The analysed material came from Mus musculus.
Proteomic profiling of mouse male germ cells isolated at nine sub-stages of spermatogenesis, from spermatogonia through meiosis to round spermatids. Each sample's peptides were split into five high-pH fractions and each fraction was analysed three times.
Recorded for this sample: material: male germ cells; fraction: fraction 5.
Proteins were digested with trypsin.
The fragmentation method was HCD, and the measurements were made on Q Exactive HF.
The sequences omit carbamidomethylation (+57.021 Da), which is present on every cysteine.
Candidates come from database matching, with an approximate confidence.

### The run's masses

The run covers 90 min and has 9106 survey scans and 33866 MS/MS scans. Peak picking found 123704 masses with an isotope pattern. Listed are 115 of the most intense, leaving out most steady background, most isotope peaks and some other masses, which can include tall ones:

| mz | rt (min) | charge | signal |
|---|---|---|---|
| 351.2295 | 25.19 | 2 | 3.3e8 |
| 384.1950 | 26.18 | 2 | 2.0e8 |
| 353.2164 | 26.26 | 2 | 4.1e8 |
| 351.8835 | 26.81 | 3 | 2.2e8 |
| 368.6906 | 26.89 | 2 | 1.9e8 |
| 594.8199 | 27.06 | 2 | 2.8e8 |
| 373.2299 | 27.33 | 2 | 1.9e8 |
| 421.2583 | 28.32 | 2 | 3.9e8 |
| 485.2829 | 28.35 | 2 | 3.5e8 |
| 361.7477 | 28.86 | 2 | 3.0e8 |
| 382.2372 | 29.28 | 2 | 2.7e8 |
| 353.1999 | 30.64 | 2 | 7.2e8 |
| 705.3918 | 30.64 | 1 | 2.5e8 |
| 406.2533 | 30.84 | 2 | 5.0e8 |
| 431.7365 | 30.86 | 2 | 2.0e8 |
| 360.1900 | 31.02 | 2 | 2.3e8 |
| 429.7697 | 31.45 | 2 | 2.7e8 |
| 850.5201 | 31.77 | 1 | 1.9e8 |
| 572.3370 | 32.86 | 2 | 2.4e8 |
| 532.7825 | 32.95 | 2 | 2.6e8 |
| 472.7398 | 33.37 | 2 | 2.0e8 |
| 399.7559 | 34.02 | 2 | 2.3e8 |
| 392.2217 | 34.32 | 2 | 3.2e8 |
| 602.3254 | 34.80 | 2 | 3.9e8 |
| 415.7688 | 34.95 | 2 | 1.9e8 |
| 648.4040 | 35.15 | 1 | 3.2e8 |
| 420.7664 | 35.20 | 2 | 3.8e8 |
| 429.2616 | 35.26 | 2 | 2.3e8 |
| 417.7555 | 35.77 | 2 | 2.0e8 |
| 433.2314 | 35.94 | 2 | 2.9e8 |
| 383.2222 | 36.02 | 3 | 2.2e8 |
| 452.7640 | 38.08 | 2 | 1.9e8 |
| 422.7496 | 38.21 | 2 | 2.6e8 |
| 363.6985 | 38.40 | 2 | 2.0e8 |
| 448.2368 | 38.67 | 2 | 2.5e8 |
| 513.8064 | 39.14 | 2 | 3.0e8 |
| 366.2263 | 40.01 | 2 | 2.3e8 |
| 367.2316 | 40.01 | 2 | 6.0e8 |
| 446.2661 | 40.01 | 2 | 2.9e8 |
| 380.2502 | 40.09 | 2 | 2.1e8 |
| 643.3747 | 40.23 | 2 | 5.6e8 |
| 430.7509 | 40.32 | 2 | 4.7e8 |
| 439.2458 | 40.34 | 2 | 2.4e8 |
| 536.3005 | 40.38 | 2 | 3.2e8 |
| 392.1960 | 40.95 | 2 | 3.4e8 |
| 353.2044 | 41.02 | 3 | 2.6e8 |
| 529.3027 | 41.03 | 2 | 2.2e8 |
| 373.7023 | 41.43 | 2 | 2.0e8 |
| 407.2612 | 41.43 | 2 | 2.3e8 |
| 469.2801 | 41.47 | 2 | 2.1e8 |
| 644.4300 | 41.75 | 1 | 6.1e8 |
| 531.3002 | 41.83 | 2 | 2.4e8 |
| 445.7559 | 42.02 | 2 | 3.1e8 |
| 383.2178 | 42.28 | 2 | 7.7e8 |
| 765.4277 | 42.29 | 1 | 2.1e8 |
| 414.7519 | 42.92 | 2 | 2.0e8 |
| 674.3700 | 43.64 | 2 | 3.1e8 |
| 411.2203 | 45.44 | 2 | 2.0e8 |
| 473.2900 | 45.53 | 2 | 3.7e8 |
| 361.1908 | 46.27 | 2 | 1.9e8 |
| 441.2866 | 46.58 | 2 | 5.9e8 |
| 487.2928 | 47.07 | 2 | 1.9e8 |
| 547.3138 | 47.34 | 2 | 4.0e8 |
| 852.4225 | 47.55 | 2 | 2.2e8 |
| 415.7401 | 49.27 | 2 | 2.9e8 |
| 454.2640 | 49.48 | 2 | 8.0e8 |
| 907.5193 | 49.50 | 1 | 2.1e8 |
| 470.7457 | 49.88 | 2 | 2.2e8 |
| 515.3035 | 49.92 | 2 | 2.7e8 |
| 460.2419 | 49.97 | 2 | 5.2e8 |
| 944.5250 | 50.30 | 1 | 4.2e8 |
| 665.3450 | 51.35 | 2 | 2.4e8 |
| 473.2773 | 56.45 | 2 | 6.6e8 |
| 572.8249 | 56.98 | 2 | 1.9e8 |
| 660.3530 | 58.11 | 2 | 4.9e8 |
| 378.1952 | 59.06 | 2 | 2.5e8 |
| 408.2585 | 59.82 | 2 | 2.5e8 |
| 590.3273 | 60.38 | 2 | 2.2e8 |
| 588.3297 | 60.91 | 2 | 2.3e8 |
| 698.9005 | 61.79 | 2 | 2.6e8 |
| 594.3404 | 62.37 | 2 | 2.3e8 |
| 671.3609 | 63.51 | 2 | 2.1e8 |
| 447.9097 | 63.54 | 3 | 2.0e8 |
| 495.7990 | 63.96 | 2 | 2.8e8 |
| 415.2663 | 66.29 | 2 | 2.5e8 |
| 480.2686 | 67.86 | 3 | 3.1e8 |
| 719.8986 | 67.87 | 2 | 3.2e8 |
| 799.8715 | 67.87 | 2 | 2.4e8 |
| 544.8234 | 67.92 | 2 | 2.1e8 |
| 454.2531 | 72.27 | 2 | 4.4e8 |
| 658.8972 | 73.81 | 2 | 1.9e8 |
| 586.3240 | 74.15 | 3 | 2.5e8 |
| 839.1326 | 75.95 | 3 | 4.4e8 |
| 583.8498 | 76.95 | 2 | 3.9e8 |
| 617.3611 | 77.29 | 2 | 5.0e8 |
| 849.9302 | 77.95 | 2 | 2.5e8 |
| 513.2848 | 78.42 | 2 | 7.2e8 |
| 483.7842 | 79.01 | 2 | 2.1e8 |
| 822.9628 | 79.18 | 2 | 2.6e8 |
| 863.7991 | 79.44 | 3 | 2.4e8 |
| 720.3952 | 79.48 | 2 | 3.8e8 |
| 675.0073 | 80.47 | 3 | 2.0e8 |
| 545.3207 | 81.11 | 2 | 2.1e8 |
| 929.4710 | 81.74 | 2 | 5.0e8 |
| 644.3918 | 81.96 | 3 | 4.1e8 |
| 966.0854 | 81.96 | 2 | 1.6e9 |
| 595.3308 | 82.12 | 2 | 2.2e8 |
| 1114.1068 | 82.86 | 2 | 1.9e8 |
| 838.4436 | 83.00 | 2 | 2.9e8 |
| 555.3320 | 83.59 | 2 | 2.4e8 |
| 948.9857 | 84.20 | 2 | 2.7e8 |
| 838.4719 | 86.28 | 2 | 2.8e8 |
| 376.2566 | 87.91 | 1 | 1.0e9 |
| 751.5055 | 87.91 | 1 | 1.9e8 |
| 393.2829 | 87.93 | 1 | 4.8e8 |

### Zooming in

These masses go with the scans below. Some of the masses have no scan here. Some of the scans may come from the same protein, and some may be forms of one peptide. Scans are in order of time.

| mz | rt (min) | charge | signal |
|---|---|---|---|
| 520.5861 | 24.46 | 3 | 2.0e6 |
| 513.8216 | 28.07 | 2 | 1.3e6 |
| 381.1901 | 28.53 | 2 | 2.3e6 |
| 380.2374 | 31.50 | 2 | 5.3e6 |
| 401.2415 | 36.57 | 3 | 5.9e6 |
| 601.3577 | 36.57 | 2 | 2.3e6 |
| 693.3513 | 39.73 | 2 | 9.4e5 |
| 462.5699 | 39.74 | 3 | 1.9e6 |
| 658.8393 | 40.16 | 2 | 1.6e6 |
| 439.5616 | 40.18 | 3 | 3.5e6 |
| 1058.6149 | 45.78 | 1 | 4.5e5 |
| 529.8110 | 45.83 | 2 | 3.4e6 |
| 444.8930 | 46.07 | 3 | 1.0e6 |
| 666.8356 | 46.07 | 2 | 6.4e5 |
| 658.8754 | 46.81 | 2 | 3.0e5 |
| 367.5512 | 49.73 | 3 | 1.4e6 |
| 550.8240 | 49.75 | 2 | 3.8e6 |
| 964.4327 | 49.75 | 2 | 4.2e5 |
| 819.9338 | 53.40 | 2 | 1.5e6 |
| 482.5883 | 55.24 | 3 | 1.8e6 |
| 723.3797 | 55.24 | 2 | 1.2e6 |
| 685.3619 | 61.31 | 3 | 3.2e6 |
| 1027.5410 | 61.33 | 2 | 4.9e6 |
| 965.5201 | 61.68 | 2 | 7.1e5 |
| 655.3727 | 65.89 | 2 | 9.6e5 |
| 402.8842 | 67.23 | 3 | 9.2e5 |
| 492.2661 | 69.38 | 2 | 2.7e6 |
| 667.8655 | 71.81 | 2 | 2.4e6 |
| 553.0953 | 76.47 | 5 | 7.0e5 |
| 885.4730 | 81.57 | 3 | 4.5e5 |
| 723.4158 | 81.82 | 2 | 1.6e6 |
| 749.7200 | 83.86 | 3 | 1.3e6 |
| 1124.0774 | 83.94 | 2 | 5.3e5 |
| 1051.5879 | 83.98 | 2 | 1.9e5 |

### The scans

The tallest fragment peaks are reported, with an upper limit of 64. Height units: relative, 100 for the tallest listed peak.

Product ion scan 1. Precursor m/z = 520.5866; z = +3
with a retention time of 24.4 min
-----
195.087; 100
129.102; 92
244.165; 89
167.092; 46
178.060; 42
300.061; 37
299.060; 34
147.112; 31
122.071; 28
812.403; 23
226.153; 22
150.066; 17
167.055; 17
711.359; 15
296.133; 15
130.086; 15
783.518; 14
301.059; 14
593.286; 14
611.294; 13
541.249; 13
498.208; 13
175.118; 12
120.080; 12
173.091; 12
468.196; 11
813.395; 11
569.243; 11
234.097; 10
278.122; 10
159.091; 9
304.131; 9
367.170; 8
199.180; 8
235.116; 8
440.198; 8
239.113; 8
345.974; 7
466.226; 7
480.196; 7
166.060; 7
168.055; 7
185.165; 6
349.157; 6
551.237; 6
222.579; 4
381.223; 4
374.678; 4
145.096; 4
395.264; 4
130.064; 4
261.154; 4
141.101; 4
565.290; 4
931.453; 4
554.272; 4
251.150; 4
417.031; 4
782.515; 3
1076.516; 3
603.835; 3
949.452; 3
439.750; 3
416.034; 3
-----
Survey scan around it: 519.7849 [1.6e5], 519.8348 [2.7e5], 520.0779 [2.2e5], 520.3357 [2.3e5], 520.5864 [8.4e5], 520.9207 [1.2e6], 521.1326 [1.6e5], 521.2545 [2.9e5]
Fragment assignments:
147.112,y1 +K
244.165,y2 +P
381.223,y3 +H
711.359,y6 +GSW
812.403,y7 +T
949.452,y8 +H
195.087,b2 +GH
296.133,b3 +T
367.170,b4 +A
498.208,b5 +M
611.294,b6 +L
374.678,b7(2+) +H
129.102,y1-H2O
130.086,y1-NH3
226.153,y2-H2O
931.453,y8-H2O
466.226,y8-H2O(2+)
278.122,b3-H2O
349.157,b4-H2O
480.196,b5-H2O
593.286,b6-H2O
167.092,a2
145.096,int. TA-CO
173.091,int. TA
235.116,int. HP
239.113,int. HT
251.150,int. LH
304.131,int. TAM
468.196,int. GSWH
159.091,imm. W
Proposed sequence: GHTAMLHTGSWHPK
ID confidence: secure
Source protein: a variant or close relative of WD repeat-containing protein 70 (Wdr70, Q3TWF6)

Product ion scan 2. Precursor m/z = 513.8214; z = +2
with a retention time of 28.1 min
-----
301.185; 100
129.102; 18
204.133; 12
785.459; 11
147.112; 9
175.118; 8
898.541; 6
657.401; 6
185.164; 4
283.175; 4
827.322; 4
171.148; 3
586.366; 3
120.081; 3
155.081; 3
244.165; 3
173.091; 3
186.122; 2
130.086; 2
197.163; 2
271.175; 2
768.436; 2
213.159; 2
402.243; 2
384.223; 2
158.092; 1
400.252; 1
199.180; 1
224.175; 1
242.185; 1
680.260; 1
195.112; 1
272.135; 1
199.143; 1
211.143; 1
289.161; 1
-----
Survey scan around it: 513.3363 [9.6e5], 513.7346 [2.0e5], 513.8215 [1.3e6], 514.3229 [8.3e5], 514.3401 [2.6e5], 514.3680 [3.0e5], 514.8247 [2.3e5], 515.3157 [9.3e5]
Fragment assignments:
175.118,y1 +R
289.161,y2 +N
402.243,y3 +I
586.366,y5 +AL
657.401,y6 +A
785.459,y7 +Q
898.541,y8 +L
242.185,b2 +KL
158.092,y1-NH3
272.135,y2-NH3
768.436,y7-NH3
224.175,b2-H2O
Proposed sequence: KLQAALINR
ID confidence: secure
Source protein: Golgb1 protein (Golgb1, B2RWW2)

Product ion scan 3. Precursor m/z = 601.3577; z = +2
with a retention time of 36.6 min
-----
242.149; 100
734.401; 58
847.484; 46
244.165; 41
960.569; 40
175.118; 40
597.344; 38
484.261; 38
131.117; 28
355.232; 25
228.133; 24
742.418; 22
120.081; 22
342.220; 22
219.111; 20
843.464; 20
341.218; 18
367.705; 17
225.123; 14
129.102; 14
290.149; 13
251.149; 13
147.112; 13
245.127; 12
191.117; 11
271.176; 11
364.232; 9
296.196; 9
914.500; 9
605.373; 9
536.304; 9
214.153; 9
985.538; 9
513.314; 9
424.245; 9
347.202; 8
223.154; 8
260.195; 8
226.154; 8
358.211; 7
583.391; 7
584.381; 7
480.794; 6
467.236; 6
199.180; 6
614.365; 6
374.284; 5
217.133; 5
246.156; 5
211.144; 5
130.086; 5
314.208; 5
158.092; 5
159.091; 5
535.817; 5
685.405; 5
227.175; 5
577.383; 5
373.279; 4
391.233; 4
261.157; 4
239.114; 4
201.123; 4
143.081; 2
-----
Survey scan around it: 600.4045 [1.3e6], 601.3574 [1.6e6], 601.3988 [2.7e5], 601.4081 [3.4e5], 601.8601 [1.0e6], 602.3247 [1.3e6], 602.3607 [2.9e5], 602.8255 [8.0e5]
Fragment assignments:
175.118,y1 +R
246.156,y2 +A
347.202,y3 +T
484.261,y4 +H
597.344,y5 +I
734.401,y6 +H
367.705,y6(2+)
847.484,y7 +L
424.245,y7(2+)
960.569,y8 +I
242.149,b2 +LQ
355.232,b3 +I
605.373,b5 +LH
158.092,y1-NH3
467.236,y4-NH3
535.817,y9-H2O(2+)
536.304,y9-NH3(2+)
225.123,b2-NH3
214.153,a2
577.383,a5
199.180,int. IL-CO
223.154,int. LH-CO
227.175,int. IL
239.114,int. HT
251.149,int. LH
364.232,int. ILH
Proposed sequence: LQILHIHTAR
ID confidence: secure
Source protein: Vesicle-fusing ATPase (Nsf, P46460)
Probable co-eluting peptide: FAAATGATPIAGR (2+, m/z 602.32): b2 219.111, b3 290.149, y5 513.314, y8 742.418, y9 843.464, y10 914.500, y11 985.538

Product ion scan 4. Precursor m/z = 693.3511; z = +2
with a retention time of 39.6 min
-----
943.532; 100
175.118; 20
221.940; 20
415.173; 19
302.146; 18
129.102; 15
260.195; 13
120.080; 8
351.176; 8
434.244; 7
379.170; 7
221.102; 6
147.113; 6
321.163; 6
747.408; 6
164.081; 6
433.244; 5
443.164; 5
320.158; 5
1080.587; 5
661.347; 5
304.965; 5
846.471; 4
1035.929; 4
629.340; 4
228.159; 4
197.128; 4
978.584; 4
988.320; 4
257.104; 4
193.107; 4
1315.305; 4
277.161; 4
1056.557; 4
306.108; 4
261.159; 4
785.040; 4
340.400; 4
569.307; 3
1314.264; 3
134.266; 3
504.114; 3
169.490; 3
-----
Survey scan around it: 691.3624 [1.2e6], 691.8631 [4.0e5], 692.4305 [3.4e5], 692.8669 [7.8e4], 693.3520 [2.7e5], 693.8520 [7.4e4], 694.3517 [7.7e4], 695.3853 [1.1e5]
Fragment assignments:
175.118,y1 +R
747.408,y7
846.471,y8 +V
943.532,y9 +P
1080.587,y10 +H
306.108,b3 +ASM(ox)
443.164,b4 +H
629.340,y6-NH3
379.170,b4-CH4SO
415.173,a4
661.347,precursor-CH4SO(2+)
Proposed sequence: ASM(ox)HPVTAMLVGR
ID confidence: probable
Source protein: Leukotriene A-4 hydrolase (Lta4h, P24527)

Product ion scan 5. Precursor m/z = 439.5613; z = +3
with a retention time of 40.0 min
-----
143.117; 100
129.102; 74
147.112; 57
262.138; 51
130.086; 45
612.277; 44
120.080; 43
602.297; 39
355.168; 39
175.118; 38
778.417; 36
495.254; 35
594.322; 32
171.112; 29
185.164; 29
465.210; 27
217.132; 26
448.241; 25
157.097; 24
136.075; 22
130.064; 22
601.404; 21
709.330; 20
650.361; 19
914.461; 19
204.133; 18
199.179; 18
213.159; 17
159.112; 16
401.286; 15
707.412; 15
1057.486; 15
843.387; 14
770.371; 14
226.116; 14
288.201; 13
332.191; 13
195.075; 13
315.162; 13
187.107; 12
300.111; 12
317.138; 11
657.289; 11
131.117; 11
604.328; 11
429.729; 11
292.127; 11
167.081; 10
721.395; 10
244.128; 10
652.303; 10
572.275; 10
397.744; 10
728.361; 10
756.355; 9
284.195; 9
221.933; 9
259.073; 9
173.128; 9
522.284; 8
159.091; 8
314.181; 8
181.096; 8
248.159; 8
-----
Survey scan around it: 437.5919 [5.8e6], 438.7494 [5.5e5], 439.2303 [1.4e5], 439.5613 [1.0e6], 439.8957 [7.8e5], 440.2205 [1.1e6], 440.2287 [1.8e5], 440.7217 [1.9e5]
Fragment assignments:
147.112,y1 +K
262.138,y2 +D
448.241,y4 +SV
604.328,y6 +GV
522.284,y9(2+) +RPW
602.297,y10(2+) +C
770.371,b6
129.102,y1-H2O
130.086,y1-NH3
244.128,y2-H2O
159.091,imm. W
Proposed sequence: LCRPWGVSVDK
ID confidence: secure
Source protein: E3 ubiquitin-protein ligase TRIM71 (Trim71, Q1PSW8)

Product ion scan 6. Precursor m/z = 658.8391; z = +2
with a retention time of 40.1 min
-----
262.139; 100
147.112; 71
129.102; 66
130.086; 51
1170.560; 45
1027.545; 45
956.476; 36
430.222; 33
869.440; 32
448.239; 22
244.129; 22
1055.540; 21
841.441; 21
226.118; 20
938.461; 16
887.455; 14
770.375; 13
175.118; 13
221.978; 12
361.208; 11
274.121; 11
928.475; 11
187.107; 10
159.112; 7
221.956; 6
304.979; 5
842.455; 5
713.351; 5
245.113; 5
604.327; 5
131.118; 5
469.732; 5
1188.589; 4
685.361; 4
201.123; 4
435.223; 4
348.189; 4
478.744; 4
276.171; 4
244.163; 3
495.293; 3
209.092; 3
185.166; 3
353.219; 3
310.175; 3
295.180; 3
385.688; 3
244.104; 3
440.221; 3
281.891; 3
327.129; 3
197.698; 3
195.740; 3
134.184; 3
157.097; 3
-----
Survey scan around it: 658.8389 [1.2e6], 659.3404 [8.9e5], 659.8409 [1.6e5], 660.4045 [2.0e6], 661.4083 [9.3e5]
Same neutral mass as scan 5, at another charge and at about the same time. The peaks in common include that scan's b6, y1, y2, y4 and y6.
Fragment assignments:
147.112,y1 +K
262.139,y2 +D
361.208,y3 +V
448.239,y4 +S
604.327,y6 +GV
887.455,y8 +PW
274.121,b2 +LC
430.222,b3 +R
713.351,b5 +PW
770.375,b6 +G
385.688,b6(2+)
869.440,b7 +V
435.223,b7(2+)
956.476,b8 +S
478.744,b8(2+)
1055.540,b9 +V
1170.560,b10 +D
129.102,y1-H2O
130.086,y1-NH3
244.129,y2-H2O
245.113,y2-NH3
938.461,b8-H2O
469.732,b8-H2O(2+)
685.361,a5
841.441,a7
928.475,a8
1027.545,a9
157.097,int. GV
159.112,int. VS-CO
187.107,int. VS
244.104,int. WG
Proposed sequence: LCRPWGVSVDK
ID confidence: secure
Source protein: E3 ubiquitin-protein ligase TRIM71 (Trim71, Q1PSW8)

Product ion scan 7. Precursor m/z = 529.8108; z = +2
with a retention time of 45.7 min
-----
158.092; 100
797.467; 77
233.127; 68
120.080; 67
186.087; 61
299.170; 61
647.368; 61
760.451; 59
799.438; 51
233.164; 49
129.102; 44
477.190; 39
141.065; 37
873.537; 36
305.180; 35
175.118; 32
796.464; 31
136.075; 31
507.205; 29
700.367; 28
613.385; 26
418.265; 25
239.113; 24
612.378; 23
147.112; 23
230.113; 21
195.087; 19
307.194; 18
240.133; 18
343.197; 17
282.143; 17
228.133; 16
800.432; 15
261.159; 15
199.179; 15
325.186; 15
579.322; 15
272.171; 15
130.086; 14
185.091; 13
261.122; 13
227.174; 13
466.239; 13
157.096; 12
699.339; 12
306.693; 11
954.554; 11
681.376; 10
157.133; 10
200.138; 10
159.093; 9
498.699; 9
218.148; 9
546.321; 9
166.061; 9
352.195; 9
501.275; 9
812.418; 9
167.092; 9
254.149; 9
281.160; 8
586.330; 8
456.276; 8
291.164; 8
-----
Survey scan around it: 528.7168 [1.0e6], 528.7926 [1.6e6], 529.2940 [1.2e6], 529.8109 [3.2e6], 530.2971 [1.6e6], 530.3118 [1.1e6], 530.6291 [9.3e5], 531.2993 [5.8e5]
Fragment assignments:
147.112,y1 +K
218.148,y2 +A
305.180,y3 +S
418.265,y4 +I
546.321,y5 +Q
647.368,y6 +T
760.451,y7 +L
873.537,y8 +L
186.087,b2 +NA
299.170,b3 +L
129.102,y1-H2O
130.086,y1-NH3
200.138,y2-H2O
281.160,b3-H2O
282.143,b3-NH3
158.092,a2
325.186,int. LTQ-H2O
343.197,int. LTQ
456.276,int. LLTQ
159.093,a2 13C
Proposed sequence: NALLTQISAK
ID confidence: secure
Source protein: Golgb1 protein (Golgb1, B2RWW2)

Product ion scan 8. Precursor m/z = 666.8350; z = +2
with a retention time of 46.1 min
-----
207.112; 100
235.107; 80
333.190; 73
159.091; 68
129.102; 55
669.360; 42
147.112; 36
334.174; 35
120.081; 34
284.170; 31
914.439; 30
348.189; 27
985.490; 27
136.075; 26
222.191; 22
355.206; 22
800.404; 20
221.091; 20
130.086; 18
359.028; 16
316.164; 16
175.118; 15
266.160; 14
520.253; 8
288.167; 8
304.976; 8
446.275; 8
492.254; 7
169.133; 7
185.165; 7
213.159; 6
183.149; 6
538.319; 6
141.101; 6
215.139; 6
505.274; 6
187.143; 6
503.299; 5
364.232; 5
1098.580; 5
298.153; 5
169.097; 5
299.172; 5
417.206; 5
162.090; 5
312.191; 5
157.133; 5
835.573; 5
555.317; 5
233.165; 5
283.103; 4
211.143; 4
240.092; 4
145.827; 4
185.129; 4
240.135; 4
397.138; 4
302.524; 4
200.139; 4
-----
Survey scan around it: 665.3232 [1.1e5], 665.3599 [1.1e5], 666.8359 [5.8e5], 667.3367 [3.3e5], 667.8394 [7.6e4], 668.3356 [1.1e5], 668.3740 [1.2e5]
Fragment assignments:
147.112,y1 +K
284.170,y2 +H
355.206,y3 +A
555.317,y5 +TV
669.360,y7 +GG
800.404,y8 +M
914.439,y9 +N
985.490,y10 +A
1098.580,y11 +L
235.107,b2 +SF
348.189,b3 +L
129.102,y1-H2O
130.086,y1-NH3
266.160,y2-H2O
207.112,a2
157.133,int. LA-CO
185.129,int. LA
299.172,int. LAN
120.081,imm. F
Proposed sequence: SFLANMGGTVAHK
ID confidence: secure
Source protein: Splicing factor 45 (Rbm17, Q8JZX4)

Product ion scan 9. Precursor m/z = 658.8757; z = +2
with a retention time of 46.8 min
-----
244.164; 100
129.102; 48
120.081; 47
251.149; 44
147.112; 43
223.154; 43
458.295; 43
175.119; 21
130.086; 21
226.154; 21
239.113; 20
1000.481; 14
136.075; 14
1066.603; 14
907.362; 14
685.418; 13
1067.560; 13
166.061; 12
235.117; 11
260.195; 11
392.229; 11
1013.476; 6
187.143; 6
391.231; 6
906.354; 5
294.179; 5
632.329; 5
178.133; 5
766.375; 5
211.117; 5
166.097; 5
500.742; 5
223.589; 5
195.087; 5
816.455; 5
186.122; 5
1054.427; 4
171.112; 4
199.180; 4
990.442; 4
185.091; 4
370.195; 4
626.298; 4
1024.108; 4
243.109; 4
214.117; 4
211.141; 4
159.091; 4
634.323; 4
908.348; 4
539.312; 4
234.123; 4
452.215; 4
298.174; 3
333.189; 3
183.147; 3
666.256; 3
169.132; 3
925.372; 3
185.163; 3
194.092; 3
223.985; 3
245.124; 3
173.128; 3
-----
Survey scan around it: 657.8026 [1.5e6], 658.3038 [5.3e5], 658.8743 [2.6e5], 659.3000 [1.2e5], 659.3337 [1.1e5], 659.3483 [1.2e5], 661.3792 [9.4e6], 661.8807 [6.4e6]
Fragment assignments:
147.112,y1 +K
260.195,y2 +I
685.418,y6
816.455,y7 +M
1066.603,y9 +HL
251.149,b2 +HI
632.329,b5 +HLM
129.102,y1-H2O
130.086,y1-NH3
370.195,b3-H2O
223.154,a2
298.174,int. PLS
539.312,int. PLSQI
Proposed sequence: HIHLMPLSQIK
ID confidence: secure
Source protein: Protein ECT2 (Ect2, Q07139)

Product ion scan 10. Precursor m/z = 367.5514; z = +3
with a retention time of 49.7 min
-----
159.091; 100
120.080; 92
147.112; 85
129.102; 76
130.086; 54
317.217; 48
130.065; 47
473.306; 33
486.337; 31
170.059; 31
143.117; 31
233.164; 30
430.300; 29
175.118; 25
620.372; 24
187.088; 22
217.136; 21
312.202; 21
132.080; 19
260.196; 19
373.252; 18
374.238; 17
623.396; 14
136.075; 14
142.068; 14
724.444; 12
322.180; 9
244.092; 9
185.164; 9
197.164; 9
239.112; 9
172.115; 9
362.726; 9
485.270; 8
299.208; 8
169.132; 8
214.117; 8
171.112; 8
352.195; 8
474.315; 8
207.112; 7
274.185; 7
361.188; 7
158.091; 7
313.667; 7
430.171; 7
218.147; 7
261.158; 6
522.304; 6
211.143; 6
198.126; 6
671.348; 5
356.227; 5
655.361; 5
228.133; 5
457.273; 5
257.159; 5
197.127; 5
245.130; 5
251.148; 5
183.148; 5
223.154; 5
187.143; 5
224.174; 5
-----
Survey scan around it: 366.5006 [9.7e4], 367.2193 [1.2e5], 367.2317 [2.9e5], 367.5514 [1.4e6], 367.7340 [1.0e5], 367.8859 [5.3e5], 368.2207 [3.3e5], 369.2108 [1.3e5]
Fragment assignments:
147.112,y1 +K
260.196,y2 +I
317.217,y3 +G
430.300,y4 +L
356.227,b3 +KIN
485.270,b4 +E
671.348,b5 +W
129.102,y1-H2O
130.086,y1-NH3
299.208,y3-H2O
224.174,b2-H2O
457.273,a4
430.171,int. NEW
159.091,imm. W
Proposed sequence: KINEWLGIK
ID confidence: secure
Source protein: Phosphatidylinositol 3-kinase regulatory subunit beta (Pik3r2, O08908)

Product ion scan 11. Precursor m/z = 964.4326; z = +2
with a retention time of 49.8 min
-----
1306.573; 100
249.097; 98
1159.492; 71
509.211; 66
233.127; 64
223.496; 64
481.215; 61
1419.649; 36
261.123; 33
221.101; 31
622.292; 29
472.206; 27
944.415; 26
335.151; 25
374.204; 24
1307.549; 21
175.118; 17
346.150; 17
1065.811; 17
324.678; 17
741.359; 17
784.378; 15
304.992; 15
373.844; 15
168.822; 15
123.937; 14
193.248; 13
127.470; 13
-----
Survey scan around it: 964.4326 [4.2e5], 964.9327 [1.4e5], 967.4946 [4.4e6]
Fragment assignments:
175.118,y1 +R
335.151,y2 +C
472.206,y3 +H
784.378,y6 +QAI
944.415,y7 +C
1159.492,y9 +SQ
1306.573,y10 +F
1419.649,y11 +L
249.097,b2 +(pyro)-QH
346.150,b3 +P
509.211,b4 +Y
622.292,b5 +L
221.101,a2
481.215,a4
233.127,int. PY-CO
261.123,int. PY
374.204,int. PYL
Proposed sequence: (pyro)-QHPYLFSQCQAIHCR
ID confidence: secure
Source protein: Leukotriene A-4 hydrolase (Lta4h, P24527)

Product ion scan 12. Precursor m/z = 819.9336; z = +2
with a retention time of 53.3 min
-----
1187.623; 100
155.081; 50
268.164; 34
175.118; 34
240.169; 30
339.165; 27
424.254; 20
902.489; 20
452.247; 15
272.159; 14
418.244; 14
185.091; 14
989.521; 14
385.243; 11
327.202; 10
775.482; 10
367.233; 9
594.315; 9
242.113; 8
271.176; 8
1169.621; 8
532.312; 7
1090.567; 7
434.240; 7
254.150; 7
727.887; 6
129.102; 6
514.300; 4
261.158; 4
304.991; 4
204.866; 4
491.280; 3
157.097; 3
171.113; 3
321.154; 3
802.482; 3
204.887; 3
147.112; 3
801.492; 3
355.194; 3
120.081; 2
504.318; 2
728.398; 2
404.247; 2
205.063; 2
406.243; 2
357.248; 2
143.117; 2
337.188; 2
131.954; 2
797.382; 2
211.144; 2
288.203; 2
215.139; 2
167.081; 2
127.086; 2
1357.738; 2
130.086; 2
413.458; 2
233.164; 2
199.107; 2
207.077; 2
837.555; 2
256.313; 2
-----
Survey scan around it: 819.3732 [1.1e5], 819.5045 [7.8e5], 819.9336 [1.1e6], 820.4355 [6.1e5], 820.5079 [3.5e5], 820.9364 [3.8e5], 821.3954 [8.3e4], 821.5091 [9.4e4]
Fragment assignments:
147.112,y1 +K
404.247,y4 +SGL
491.280,y5 +S
902.489,y9
989.521,y10 +S
1090.567,y11 +T
1187.623,y12 +P
594.315,y12(2+)
1357.738,y14 +GI
727.887,y15(2+) +P
185.091,b2 +PS
339.165,b4 +PG
452.247,b5 +I
129.102,y1-H2O
130.086,y1-NH3
1169.621,y12-H2O
167.081,b2-H2O
321.154,b4-H2O
434.240,b5-H2O
157.097,a2
254.150,a3
424.254,a5
127.086,int. PG-CO
143.117,int. GI-CO
155.081,int. PG
171.113,int. GI
199.107,int. PT
211.144,int. IP
242.113,int. SPG
268.164,int. PGI
355.194,int. SPGI
Proposed sequence: PSPGIPTSPSNLSSGLK
ID confidence: secure
Source protein: Regulation of nuclear pre-mRNA domain-containing protein 2 (Rprd2, Q6NXI6)

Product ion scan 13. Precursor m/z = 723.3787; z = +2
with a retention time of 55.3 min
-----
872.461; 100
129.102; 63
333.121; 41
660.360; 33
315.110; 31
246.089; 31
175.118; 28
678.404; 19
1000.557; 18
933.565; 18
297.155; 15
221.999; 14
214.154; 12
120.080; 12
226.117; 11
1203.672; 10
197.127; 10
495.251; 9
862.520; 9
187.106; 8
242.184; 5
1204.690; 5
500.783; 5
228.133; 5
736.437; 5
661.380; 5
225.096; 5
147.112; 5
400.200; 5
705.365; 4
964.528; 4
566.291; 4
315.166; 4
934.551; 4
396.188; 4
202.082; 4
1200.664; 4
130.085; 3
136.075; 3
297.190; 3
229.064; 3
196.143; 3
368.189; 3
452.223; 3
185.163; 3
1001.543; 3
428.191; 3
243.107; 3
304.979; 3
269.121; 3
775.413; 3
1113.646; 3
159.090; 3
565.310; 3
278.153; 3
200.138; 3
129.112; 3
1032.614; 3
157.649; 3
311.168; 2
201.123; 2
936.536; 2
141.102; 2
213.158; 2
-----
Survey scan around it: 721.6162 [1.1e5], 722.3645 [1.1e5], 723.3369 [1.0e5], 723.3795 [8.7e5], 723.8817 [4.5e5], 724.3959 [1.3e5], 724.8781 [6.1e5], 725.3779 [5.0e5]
Fragment assignments:
175.118,y1 +R
775.413,y6
872.461,y7 +P
1000.557,y8 +K
500.783,y8(2+)
1113.646,y9 +L
1200.664,y10 +S
246.089,b2 +MN
333.121,b3 +S
229.064,b2-NH3
315.110,b3-H2O
428.191,b4-H2O
201.123,int. SL
202.082,int. NS
242.184,int. LK
297.155,int. NSL-H2O
315.166,int. NSL
129.112,imm. R
Proposed sequence: MNSLKPDLMQLR
ID confidence: secure
Source protein: Phosphatidylinositol 3-kinase regulatory subunit beta (Pik3r2, O08908)

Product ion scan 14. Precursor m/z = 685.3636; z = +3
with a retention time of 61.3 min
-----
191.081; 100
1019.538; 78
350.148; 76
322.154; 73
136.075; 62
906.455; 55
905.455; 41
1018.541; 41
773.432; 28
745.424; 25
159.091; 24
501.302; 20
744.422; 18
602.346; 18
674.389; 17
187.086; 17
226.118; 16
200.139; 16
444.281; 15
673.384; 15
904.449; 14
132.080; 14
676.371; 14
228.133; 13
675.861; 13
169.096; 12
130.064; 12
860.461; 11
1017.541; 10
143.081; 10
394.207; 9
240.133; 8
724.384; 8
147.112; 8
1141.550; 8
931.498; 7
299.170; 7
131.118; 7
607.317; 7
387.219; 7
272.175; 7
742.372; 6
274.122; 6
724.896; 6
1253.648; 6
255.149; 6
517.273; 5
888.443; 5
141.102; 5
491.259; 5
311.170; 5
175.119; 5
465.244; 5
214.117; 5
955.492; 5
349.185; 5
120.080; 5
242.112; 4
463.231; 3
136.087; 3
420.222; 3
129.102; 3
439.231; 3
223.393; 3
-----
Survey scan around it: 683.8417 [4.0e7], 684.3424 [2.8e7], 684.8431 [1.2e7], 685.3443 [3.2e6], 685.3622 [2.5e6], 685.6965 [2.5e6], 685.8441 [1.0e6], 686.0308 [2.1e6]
Fragment assignments:
175.119,y1 +R
676.371,y6
773.432,y7 +P
387.219,y7(2+)
860.461,y8 +S
931.498,y9 +A
675.861,y14(2+)
724.384,y15(2+) +P
143.081,b2 +AA
214.117,b3 +A
311.170,b4 +P
607.317,b7 +APQ
955.492,b11
Proposed sequence: AAAPAPQPPPGPAASPGSLLMR
ID confidence: probable
Source protein: E3 ubiquitin-protein ligase TRIM71 (Trim71, Q1PSW8)

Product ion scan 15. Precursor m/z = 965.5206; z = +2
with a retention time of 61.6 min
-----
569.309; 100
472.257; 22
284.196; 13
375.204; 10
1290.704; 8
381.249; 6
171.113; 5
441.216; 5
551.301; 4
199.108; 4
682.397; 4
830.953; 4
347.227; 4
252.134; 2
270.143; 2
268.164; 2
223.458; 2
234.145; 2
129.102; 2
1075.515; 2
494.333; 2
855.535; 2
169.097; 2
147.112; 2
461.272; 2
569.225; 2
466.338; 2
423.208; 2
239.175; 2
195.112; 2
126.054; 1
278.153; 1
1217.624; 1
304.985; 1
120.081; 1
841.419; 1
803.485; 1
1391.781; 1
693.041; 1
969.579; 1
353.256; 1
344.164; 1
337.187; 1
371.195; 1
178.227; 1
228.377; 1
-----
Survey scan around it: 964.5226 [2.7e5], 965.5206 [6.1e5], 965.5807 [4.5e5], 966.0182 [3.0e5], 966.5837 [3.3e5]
Fragment assignments:
147.112,y1 +K
234.145,y2 +S
347.227,y3 +L
855.535,y8
969.579,y9 +N
1290.704,y12 +PSH
1391.781,y13 +T
830.953,y16(2+) +PAT
199.108,b2 +TP
270.143,b3 +A
1075.515,b11
129.102,y1-H2O
252.134,b3-H2O
171.113,a2
Proposed sequence: TPAPATTPSHNPLANILSK
ID confidence: secure
Source protein: Regulation of nuclear pre-mRNA domain-containing protein 2 (Rprd2, Q6NXI6)

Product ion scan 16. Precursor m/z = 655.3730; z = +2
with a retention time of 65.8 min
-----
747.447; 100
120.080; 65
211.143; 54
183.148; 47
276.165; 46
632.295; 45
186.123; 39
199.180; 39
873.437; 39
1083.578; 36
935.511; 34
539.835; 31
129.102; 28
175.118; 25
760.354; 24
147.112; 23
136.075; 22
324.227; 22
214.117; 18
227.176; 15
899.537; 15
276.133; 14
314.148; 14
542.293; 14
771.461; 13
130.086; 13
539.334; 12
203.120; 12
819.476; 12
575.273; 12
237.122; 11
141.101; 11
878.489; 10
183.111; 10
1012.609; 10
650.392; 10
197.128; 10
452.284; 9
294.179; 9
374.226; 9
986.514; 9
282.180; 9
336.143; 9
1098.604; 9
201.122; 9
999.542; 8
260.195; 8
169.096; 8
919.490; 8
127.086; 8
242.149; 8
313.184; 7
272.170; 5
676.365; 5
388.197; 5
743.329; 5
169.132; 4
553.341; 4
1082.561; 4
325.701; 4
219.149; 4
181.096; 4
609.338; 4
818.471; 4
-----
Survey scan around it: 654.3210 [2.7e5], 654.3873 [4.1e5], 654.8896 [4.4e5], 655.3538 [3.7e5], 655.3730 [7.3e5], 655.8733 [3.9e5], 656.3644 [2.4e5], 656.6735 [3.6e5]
Fragment assignments:
175.118,y1 +R
276.165,y2 +T
575.273,y5 +PSD
632.295,y6 +G
760.354,y7 +Q
873.437,y8 +L
986.514,y9 +L
1083.578,y10 +P
542.293,y10(2+)
227.176,b2 +LI
324.227,b3 +P
743.329,y7-NH3
199.180,a2
452.284,int. PLLQ
Proposed sequence: LIPLLQGPSDTR
ID confidence: secure
Source protein: Intermembrane lipid transfer protein VPS13B (Vps13b, Q80TY5)
Probable co-eluting peptide: AGFVGMPPPALPR (2+, m/z 655.35): y2 272.170, b3 276.133, y5 553.341, y6 650.392, y7 747.447, y8 878.489, y9 935.511

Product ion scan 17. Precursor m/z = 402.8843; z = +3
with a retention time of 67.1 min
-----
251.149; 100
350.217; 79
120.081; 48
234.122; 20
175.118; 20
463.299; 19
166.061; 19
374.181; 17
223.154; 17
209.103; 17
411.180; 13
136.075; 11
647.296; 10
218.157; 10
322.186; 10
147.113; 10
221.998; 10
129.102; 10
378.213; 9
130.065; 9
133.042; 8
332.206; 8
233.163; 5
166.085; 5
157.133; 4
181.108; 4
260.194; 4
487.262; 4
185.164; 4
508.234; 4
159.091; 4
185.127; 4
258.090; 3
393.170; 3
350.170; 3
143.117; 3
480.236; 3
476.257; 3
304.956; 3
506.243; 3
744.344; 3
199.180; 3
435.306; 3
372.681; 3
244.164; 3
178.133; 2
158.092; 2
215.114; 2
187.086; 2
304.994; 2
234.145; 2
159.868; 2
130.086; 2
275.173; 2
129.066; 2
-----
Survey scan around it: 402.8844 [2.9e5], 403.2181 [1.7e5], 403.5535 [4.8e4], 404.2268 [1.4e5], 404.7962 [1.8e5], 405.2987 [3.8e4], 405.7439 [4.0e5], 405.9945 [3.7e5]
Fragment assignments:
166.085,y1 +F
374.181,y3 +HA
487.262,y4 +L
647.296,y5 +C
744.344,y6 +P
372.681,y6(2+)
251.149,b2 +LH
350.217,b3 +V
463.299,b4 +L
332.206,b3-H2O
223.154,a2
435.306,a4
181.108,int. HA-CO
209.103,int. HA
258.090,int. PC
322.186,int. LHA
411.180,int. CLH
508.234,int. PCLH
120.081,imm. F
133.042,imm. C(cam)
Proposed sequence: LHVLPCLHAF
ID confidence: secure
Source protein: E3 ubiquitin-protein ligase TRIM71 (Trim71, Q1PSW8)

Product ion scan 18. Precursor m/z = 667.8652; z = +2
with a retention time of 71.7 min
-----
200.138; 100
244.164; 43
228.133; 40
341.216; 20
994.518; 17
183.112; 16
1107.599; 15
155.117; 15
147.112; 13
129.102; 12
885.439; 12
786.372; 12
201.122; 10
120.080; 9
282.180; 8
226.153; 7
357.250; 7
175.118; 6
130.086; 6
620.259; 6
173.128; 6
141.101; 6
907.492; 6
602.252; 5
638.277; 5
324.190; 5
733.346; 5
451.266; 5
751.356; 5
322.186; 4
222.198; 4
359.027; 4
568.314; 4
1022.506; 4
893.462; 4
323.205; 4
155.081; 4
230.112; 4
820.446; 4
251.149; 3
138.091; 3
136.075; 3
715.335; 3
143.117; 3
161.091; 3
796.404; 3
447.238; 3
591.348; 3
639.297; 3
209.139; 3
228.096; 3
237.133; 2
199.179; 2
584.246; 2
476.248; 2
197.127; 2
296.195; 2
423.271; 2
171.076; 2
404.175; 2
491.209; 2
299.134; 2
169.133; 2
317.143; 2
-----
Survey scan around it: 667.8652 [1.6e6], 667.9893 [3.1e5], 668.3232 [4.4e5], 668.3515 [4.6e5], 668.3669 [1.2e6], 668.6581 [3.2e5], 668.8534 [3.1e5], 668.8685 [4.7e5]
Fragment assignments:
147.112,y1 +K
244.164,y2 +P
357.250,y3 +I
591.348,y5 +SF
820.446,y7 +TQ
907.492,y8 +S
994.518,y9 +S
1107.599,y10 +L
228.133,b2 +NL
341.216,b3 +L
129.102,y1-H2O
130.086,y1-NH3
226.153,y2-H2O
323.205,b3-H2O
324.190,b3-NH3
200.138,a2
173.128,int. LS-CO
183.112,int. LS-H2O
201.122,int. LS
230.112,int. TQ
299.134,int. STQ-H2O
317.143,int. STQ
404.175,int. SSTQ
476.248,int. QSFI
120.080,imm. F
Proposed sequence: NLLSSTQSFIPK
ID confidence: secure
Source protein: Regulation of nuclear pre-mRNA domain-containing protein 2 (Rprd2, Q6NXI6)

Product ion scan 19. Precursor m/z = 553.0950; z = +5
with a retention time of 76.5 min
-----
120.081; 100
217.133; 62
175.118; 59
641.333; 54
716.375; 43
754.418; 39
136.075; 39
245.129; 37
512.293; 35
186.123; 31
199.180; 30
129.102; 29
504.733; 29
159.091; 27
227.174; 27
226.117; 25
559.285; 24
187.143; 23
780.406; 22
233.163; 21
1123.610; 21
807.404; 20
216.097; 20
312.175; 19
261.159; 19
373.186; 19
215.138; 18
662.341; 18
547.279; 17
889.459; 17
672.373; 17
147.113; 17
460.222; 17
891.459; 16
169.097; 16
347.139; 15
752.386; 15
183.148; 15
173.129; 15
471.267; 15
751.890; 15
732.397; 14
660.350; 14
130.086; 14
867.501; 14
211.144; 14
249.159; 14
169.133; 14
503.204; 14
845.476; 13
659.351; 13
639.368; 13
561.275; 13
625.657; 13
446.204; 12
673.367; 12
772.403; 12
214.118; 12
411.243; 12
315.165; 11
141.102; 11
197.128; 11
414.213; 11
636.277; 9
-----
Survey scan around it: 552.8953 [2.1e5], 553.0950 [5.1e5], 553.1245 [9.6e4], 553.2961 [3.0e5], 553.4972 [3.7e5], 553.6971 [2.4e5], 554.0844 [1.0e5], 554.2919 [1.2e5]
Fragment assignments:
175.118,y1 +R
312.175,y2 +H
411.243,y3 +V
512.293,y4 +T
641.333,y5 +E
754.418,y6 +L
867.501,y7 +L
1123.610,y10 +GAQ
659.351,y12(2+) +GH
751.890,y14(2+) +GQ
889.459,y16(2+) +FQ
625.657,y17(3+) +P
315.165,b3 +VSQ
446.204,b4 +M
559.285,b5 +L
672.373,b6 +I
807.404,y15-NH3(2+)
169.097,b2-H2O
347.139,int. SQM
373.186,int. QML
460.222,int. SQML
120.081,imm. F
752.386,y14(2+) 13C
Proposed sequence: VSQMLILTPFQGQGHGAQLLETVHR selected as M+1
ID confidence: secure
Source protein: Histone acetyltransferase type B catalytic subunit (Hat1, Q8BY71)

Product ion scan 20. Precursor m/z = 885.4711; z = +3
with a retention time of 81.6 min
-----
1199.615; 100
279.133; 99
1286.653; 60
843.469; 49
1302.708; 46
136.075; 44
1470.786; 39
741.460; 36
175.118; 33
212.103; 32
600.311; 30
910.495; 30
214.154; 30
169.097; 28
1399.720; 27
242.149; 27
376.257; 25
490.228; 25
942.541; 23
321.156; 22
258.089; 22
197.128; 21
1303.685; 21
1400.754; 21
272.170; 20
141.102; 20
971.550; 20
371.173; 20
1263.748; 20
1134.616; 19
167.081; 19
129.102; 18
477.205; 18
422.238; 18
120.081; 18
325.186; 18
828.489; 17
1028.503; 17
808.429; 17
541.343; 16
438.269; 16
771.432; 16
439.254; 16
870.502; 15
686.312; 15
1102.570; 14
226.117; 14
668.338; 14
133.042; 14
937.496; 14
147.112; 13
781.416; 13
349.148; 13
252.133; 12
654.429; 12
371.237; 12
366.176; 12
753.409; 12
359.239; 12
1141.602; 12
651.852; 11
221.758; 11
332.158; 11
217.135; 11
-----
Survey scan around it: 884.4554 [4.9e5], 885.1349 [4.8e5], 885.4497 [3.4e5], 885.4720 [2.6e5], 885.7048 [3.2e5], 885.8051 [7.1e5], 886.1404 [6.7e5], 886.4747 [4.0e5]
Fragment assignments: none made
Proposed sequence: no confident match

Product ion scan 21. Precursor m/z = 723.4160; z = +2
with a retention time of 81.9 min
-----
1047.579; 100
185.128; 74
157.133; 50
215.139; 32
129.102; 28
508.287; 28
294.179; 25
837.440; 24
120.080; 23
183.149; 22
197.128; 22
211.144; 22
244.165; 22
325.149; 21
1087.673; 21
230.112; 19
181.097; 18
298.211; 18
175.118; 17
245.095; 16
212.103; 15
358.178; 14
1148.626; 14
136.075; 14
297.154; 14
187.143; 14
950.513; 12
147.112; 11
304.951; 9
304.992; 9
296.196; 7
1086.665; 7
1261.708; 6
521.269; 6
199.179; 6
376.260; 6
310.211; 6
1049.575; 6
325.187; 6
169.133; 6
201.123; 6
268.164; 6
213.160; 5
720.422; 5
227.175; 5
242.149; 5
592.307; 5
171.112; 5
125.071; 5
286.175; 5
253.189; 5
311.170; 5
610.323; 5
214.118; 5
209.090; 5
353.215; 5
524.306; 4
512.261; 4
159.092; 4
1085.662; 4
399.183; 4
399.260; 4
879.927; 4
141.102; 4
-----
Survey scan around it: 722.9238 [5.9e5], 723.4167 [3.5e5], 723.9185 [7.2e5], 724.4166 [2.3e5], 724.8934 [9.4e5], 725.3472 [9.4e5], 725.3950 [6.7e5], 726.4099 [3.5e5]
Fragment assignments:
175.118,y1 +R
508.287,y4 +FSV
837.440,y7 +LTD
1047.579,y9 +PI
1148.626,y10 +T
1261.708,y11 +L
185.128,b2 +AI
298.211,b3 +L
399.260,b4 +T
157.133,a2
183.149,int. PI-CO
187.143,int. LT-CO
197.128,int. LT-H2O
199.179,int. IL-CO
211.144,int. PI
215.139,int. LT
227.175,int. IL
120.080,imm. F
Proposed sequence: AILTPILTDFSVR
ID confidence: secure
Source protein: Intermembrane lipid transfer protein VPS13B (Vps13b, Q80TY5)

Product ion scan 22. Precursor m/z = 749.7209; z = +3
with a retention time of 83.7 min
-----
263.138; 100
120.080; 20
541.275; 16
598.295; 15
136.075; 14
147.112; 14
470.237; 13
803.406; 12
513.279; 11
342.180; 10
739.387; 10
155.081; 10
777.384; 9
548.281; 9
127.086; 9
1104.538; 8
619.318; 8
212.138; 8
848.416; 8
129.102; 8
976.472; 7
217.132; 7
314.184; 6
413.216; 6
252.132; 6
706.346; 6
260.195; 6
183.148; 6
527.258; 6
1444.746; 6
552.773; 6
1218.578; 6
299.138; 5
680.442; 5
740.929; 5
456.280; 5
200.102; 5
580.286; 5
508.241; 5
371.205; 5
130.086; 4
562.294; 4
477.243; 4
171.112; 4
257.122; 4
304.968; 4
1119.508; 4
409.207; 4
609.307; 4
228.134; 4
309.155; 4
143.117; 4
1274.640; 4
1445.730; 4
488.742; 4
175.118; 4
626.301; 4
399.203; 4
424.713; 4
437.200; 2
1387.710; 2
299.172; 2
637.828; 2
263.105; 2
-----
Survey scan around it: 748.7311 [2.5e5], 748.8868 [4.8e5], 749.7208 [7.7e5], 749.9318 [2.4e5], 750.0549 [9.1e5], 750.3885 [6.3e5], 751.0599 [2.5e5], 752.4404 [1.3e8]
Fragment assignments:
263.138,y2 +PF
609.307,y6
803.406,y8 +PP
155.081,b2 +GP
252.132,b3 +P
309.155,b4 +G
477.243,b6 +PA
548.281,b7 +A
619.318,b8 +A
706.346,b9 +S
777.384,b10 +A
848.416,b11 +A
976.472,b12 +Q
1104.538,b13 +Q
1274.640,b15 +LG
1387.710,b16 +L
1444.746,b17 +G
127.086,a2
143.117,int. LG-CO
171.112,int. LG
200.102,int. AQ
228.134,int. GLG
257.122,int. QQ
299.172,int. QLG
342.180,int. PPF
399.203,int. GPPF
413.216,int. PPFA
470.237,int. PPFAG
541.275,int. PPFAGA
120.080,imm. F
Proposed sequence: GPPGPAAASAAQQLGLGPPFAGAPF
ID confidence: secure
Source protein: E3 ubiquitin-protein ligase TRIM71 (Trim71, Q1PSW8)

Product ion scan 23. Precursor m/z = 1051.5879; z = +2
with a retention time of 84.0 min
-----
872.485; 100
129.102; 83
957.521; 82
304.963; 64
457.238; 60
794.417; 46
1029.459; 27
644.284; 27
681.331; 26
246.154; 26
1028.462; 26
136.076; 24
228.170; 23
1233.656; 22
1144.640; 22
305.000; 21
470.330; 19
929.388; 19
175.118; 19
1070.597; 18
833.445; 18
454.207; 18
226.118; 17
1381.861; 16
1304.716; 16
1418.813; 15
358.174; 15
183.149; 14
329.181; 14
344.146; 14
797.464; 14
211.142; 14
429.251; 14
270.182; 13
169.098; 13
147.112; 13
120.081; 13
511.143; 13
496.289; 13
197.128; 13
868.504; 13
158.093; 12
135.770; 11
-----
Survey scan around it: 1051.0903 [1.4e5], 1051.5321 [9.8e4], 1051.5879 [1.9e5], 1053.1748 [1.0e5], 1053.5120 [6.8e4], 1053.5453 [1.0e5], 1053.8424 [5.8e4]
Fragment assignments:
147.112,y1 +K
470.330,y4 +PLL
957.521,y9
1070.597,y10 +L
1233.656,y11 +Y
1304.716,y12 +A
228.170,b2 +VK
797.464,b7
868.504,b8 +A
1144.640,b10 +YL
129.102,y1-H2O
211.142,b2-NH3
136.076,imm. Y
Proposed sequence: VKLDDLLAYLPSSDTPLLK selected as M+1
ID confidence: probable
Source protein: Conserved oligomeric Golgi complex subunit 1 (Cog1, Q9Z160)

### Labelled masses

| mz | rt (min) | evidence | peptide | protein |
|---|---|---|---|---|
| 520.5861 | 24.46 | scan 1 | GHTAMLHTGSWHPK | a variant or close relative of Wdr70 |
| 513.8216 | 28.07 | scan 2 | KLQAALINR | Golgb1 |
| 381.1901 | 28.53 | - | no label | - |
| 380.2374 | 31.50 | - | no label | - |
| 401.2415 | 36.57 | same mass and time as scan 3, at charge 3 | LQILHIHTAR | Nsf |
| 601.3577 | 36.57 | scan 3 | LQILHIHTAR | Nsf |
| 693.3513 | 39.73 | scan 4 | ASM(ox)HPVTAMLVGR | Lta4h |
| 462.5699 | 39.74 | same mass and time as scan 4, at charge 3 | ASM(ox)HPVTAMLVGR | Lta4h |
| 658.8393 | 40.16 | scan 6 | LCRPWGVSVDK | Trim71 |
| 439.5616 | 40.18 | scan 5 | LCRPWGVSVDK | Trim71 |
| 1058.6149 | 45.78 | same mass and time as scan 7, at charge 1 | NALLTQISAK | Golgb1 |
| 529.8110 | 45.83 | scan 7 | NALLTQISAK | Golgb1 |
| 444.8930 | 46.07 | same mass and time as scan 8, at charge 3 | SFLANMGGTVAHK | Rbm17 |
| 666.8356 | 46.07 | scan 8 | SFLANMGGTVAHK | Rbm17 |
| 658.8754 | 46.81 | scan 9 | HIHLMPLSQIK | Ect2 |
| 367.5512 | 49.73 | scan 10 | KINEWLGIK | Pik3r2 |
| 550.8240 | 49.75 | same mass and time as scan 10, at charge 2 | KINEWLGIK | Pik3r2 |
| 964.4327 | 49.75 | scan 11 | (pyro)-QHPYLFSQCQAIHCR | Lta4h |
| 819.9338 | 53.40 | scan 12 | PSPGIPTSPSNLSSGLK | Rprd2 |
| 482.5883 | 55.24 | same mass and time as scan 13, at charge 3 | MNSLKPDLMQLR | Pik3r2 |
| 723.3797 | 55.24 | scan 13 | MNSLKPDLMQLR | Pik3r2 |
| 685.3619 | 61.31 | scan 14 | AAAPAPQPPPGPAASPGSLLMR | Trim71 |
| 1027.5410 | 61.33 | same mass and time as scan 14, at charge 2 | AAAPAPQPPPGPAASPGSLLMR | Trim71 |
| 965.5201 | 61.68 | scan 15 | TPAPATTPSHNPLANILSK | Rprd2 |
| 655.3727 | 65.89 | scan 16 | LIPLLQGPSDTR | Vps13b |
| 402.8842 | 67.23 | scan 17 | LHVLPCLHAF | Trim71 |
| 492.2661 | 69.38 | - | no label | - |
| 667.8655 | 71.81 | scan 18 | NLLSSTQSFIPK | Rprd2 |
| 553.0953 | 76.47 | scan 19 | VSQMLILTPFQGQGHGAQLLETVHR selected as M+1 | Hat1 |
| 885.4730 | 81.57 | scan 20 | no label | - |
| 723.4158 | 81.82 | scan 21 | AILTPILTDFSVR | Vps13b |
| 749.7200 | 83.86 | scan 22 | GPPGPAAASAAQQLGLGPPFAGAPF | Trim71 |
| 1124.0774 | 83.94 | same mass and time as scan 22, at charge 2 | GPPGPAAASAAQQLGLGPPFAGAPF | Trim71 |
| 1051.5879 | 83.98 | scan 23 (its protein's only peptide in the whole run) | VKLDDLLAYLPSSDTPLLK selected as M+1 | Cog1 (rests on one peptide) |

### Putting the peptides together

- Scans 2 and 7: 2 peptides of Golgb1 protein (Golgb1, B2RWW2). These scans cover residues 988-996 and 1859-1868 of its 3238 residues.
- Scans 4 and 11: 2 peptides of Leukotriene A-4 hydrolase (Lta4h, P24527). These scans cover residues 128-142 and 594-606 of its 611 residues.
- Scans 5, 6, 14, 17 and 22: 4 peptides of E3 ubiquitin-protein ligase TRIM71 (Trim71, Q1PSW8). These scans cover residues 55-64, 160-181, 228-252 and 593-603 of its 855 residues.
- Scans 10 and 13: 2 peptides of Phosphatidylinositol 3-kinase regulatory subunit beta (Pik3r2, O08908). These scans cover residues 554-565 and 584-592 of its 722 residues.
- Scans 12, 15 and 18: 3 peptides of Regulation of nuclear pre-mRNA domain-containing protein 2 (Rprd2, Q6NXI6). These scans cover residues 497-532 and 596-607 of its 1469 residues.
- Scans 16 and 21: 2 peptides of Intermembrane lipid transfer protein VPS13B (Vps13b, Q80TY5). These scans cover residues 890-901 and 1658-1670 of its 3993 residues.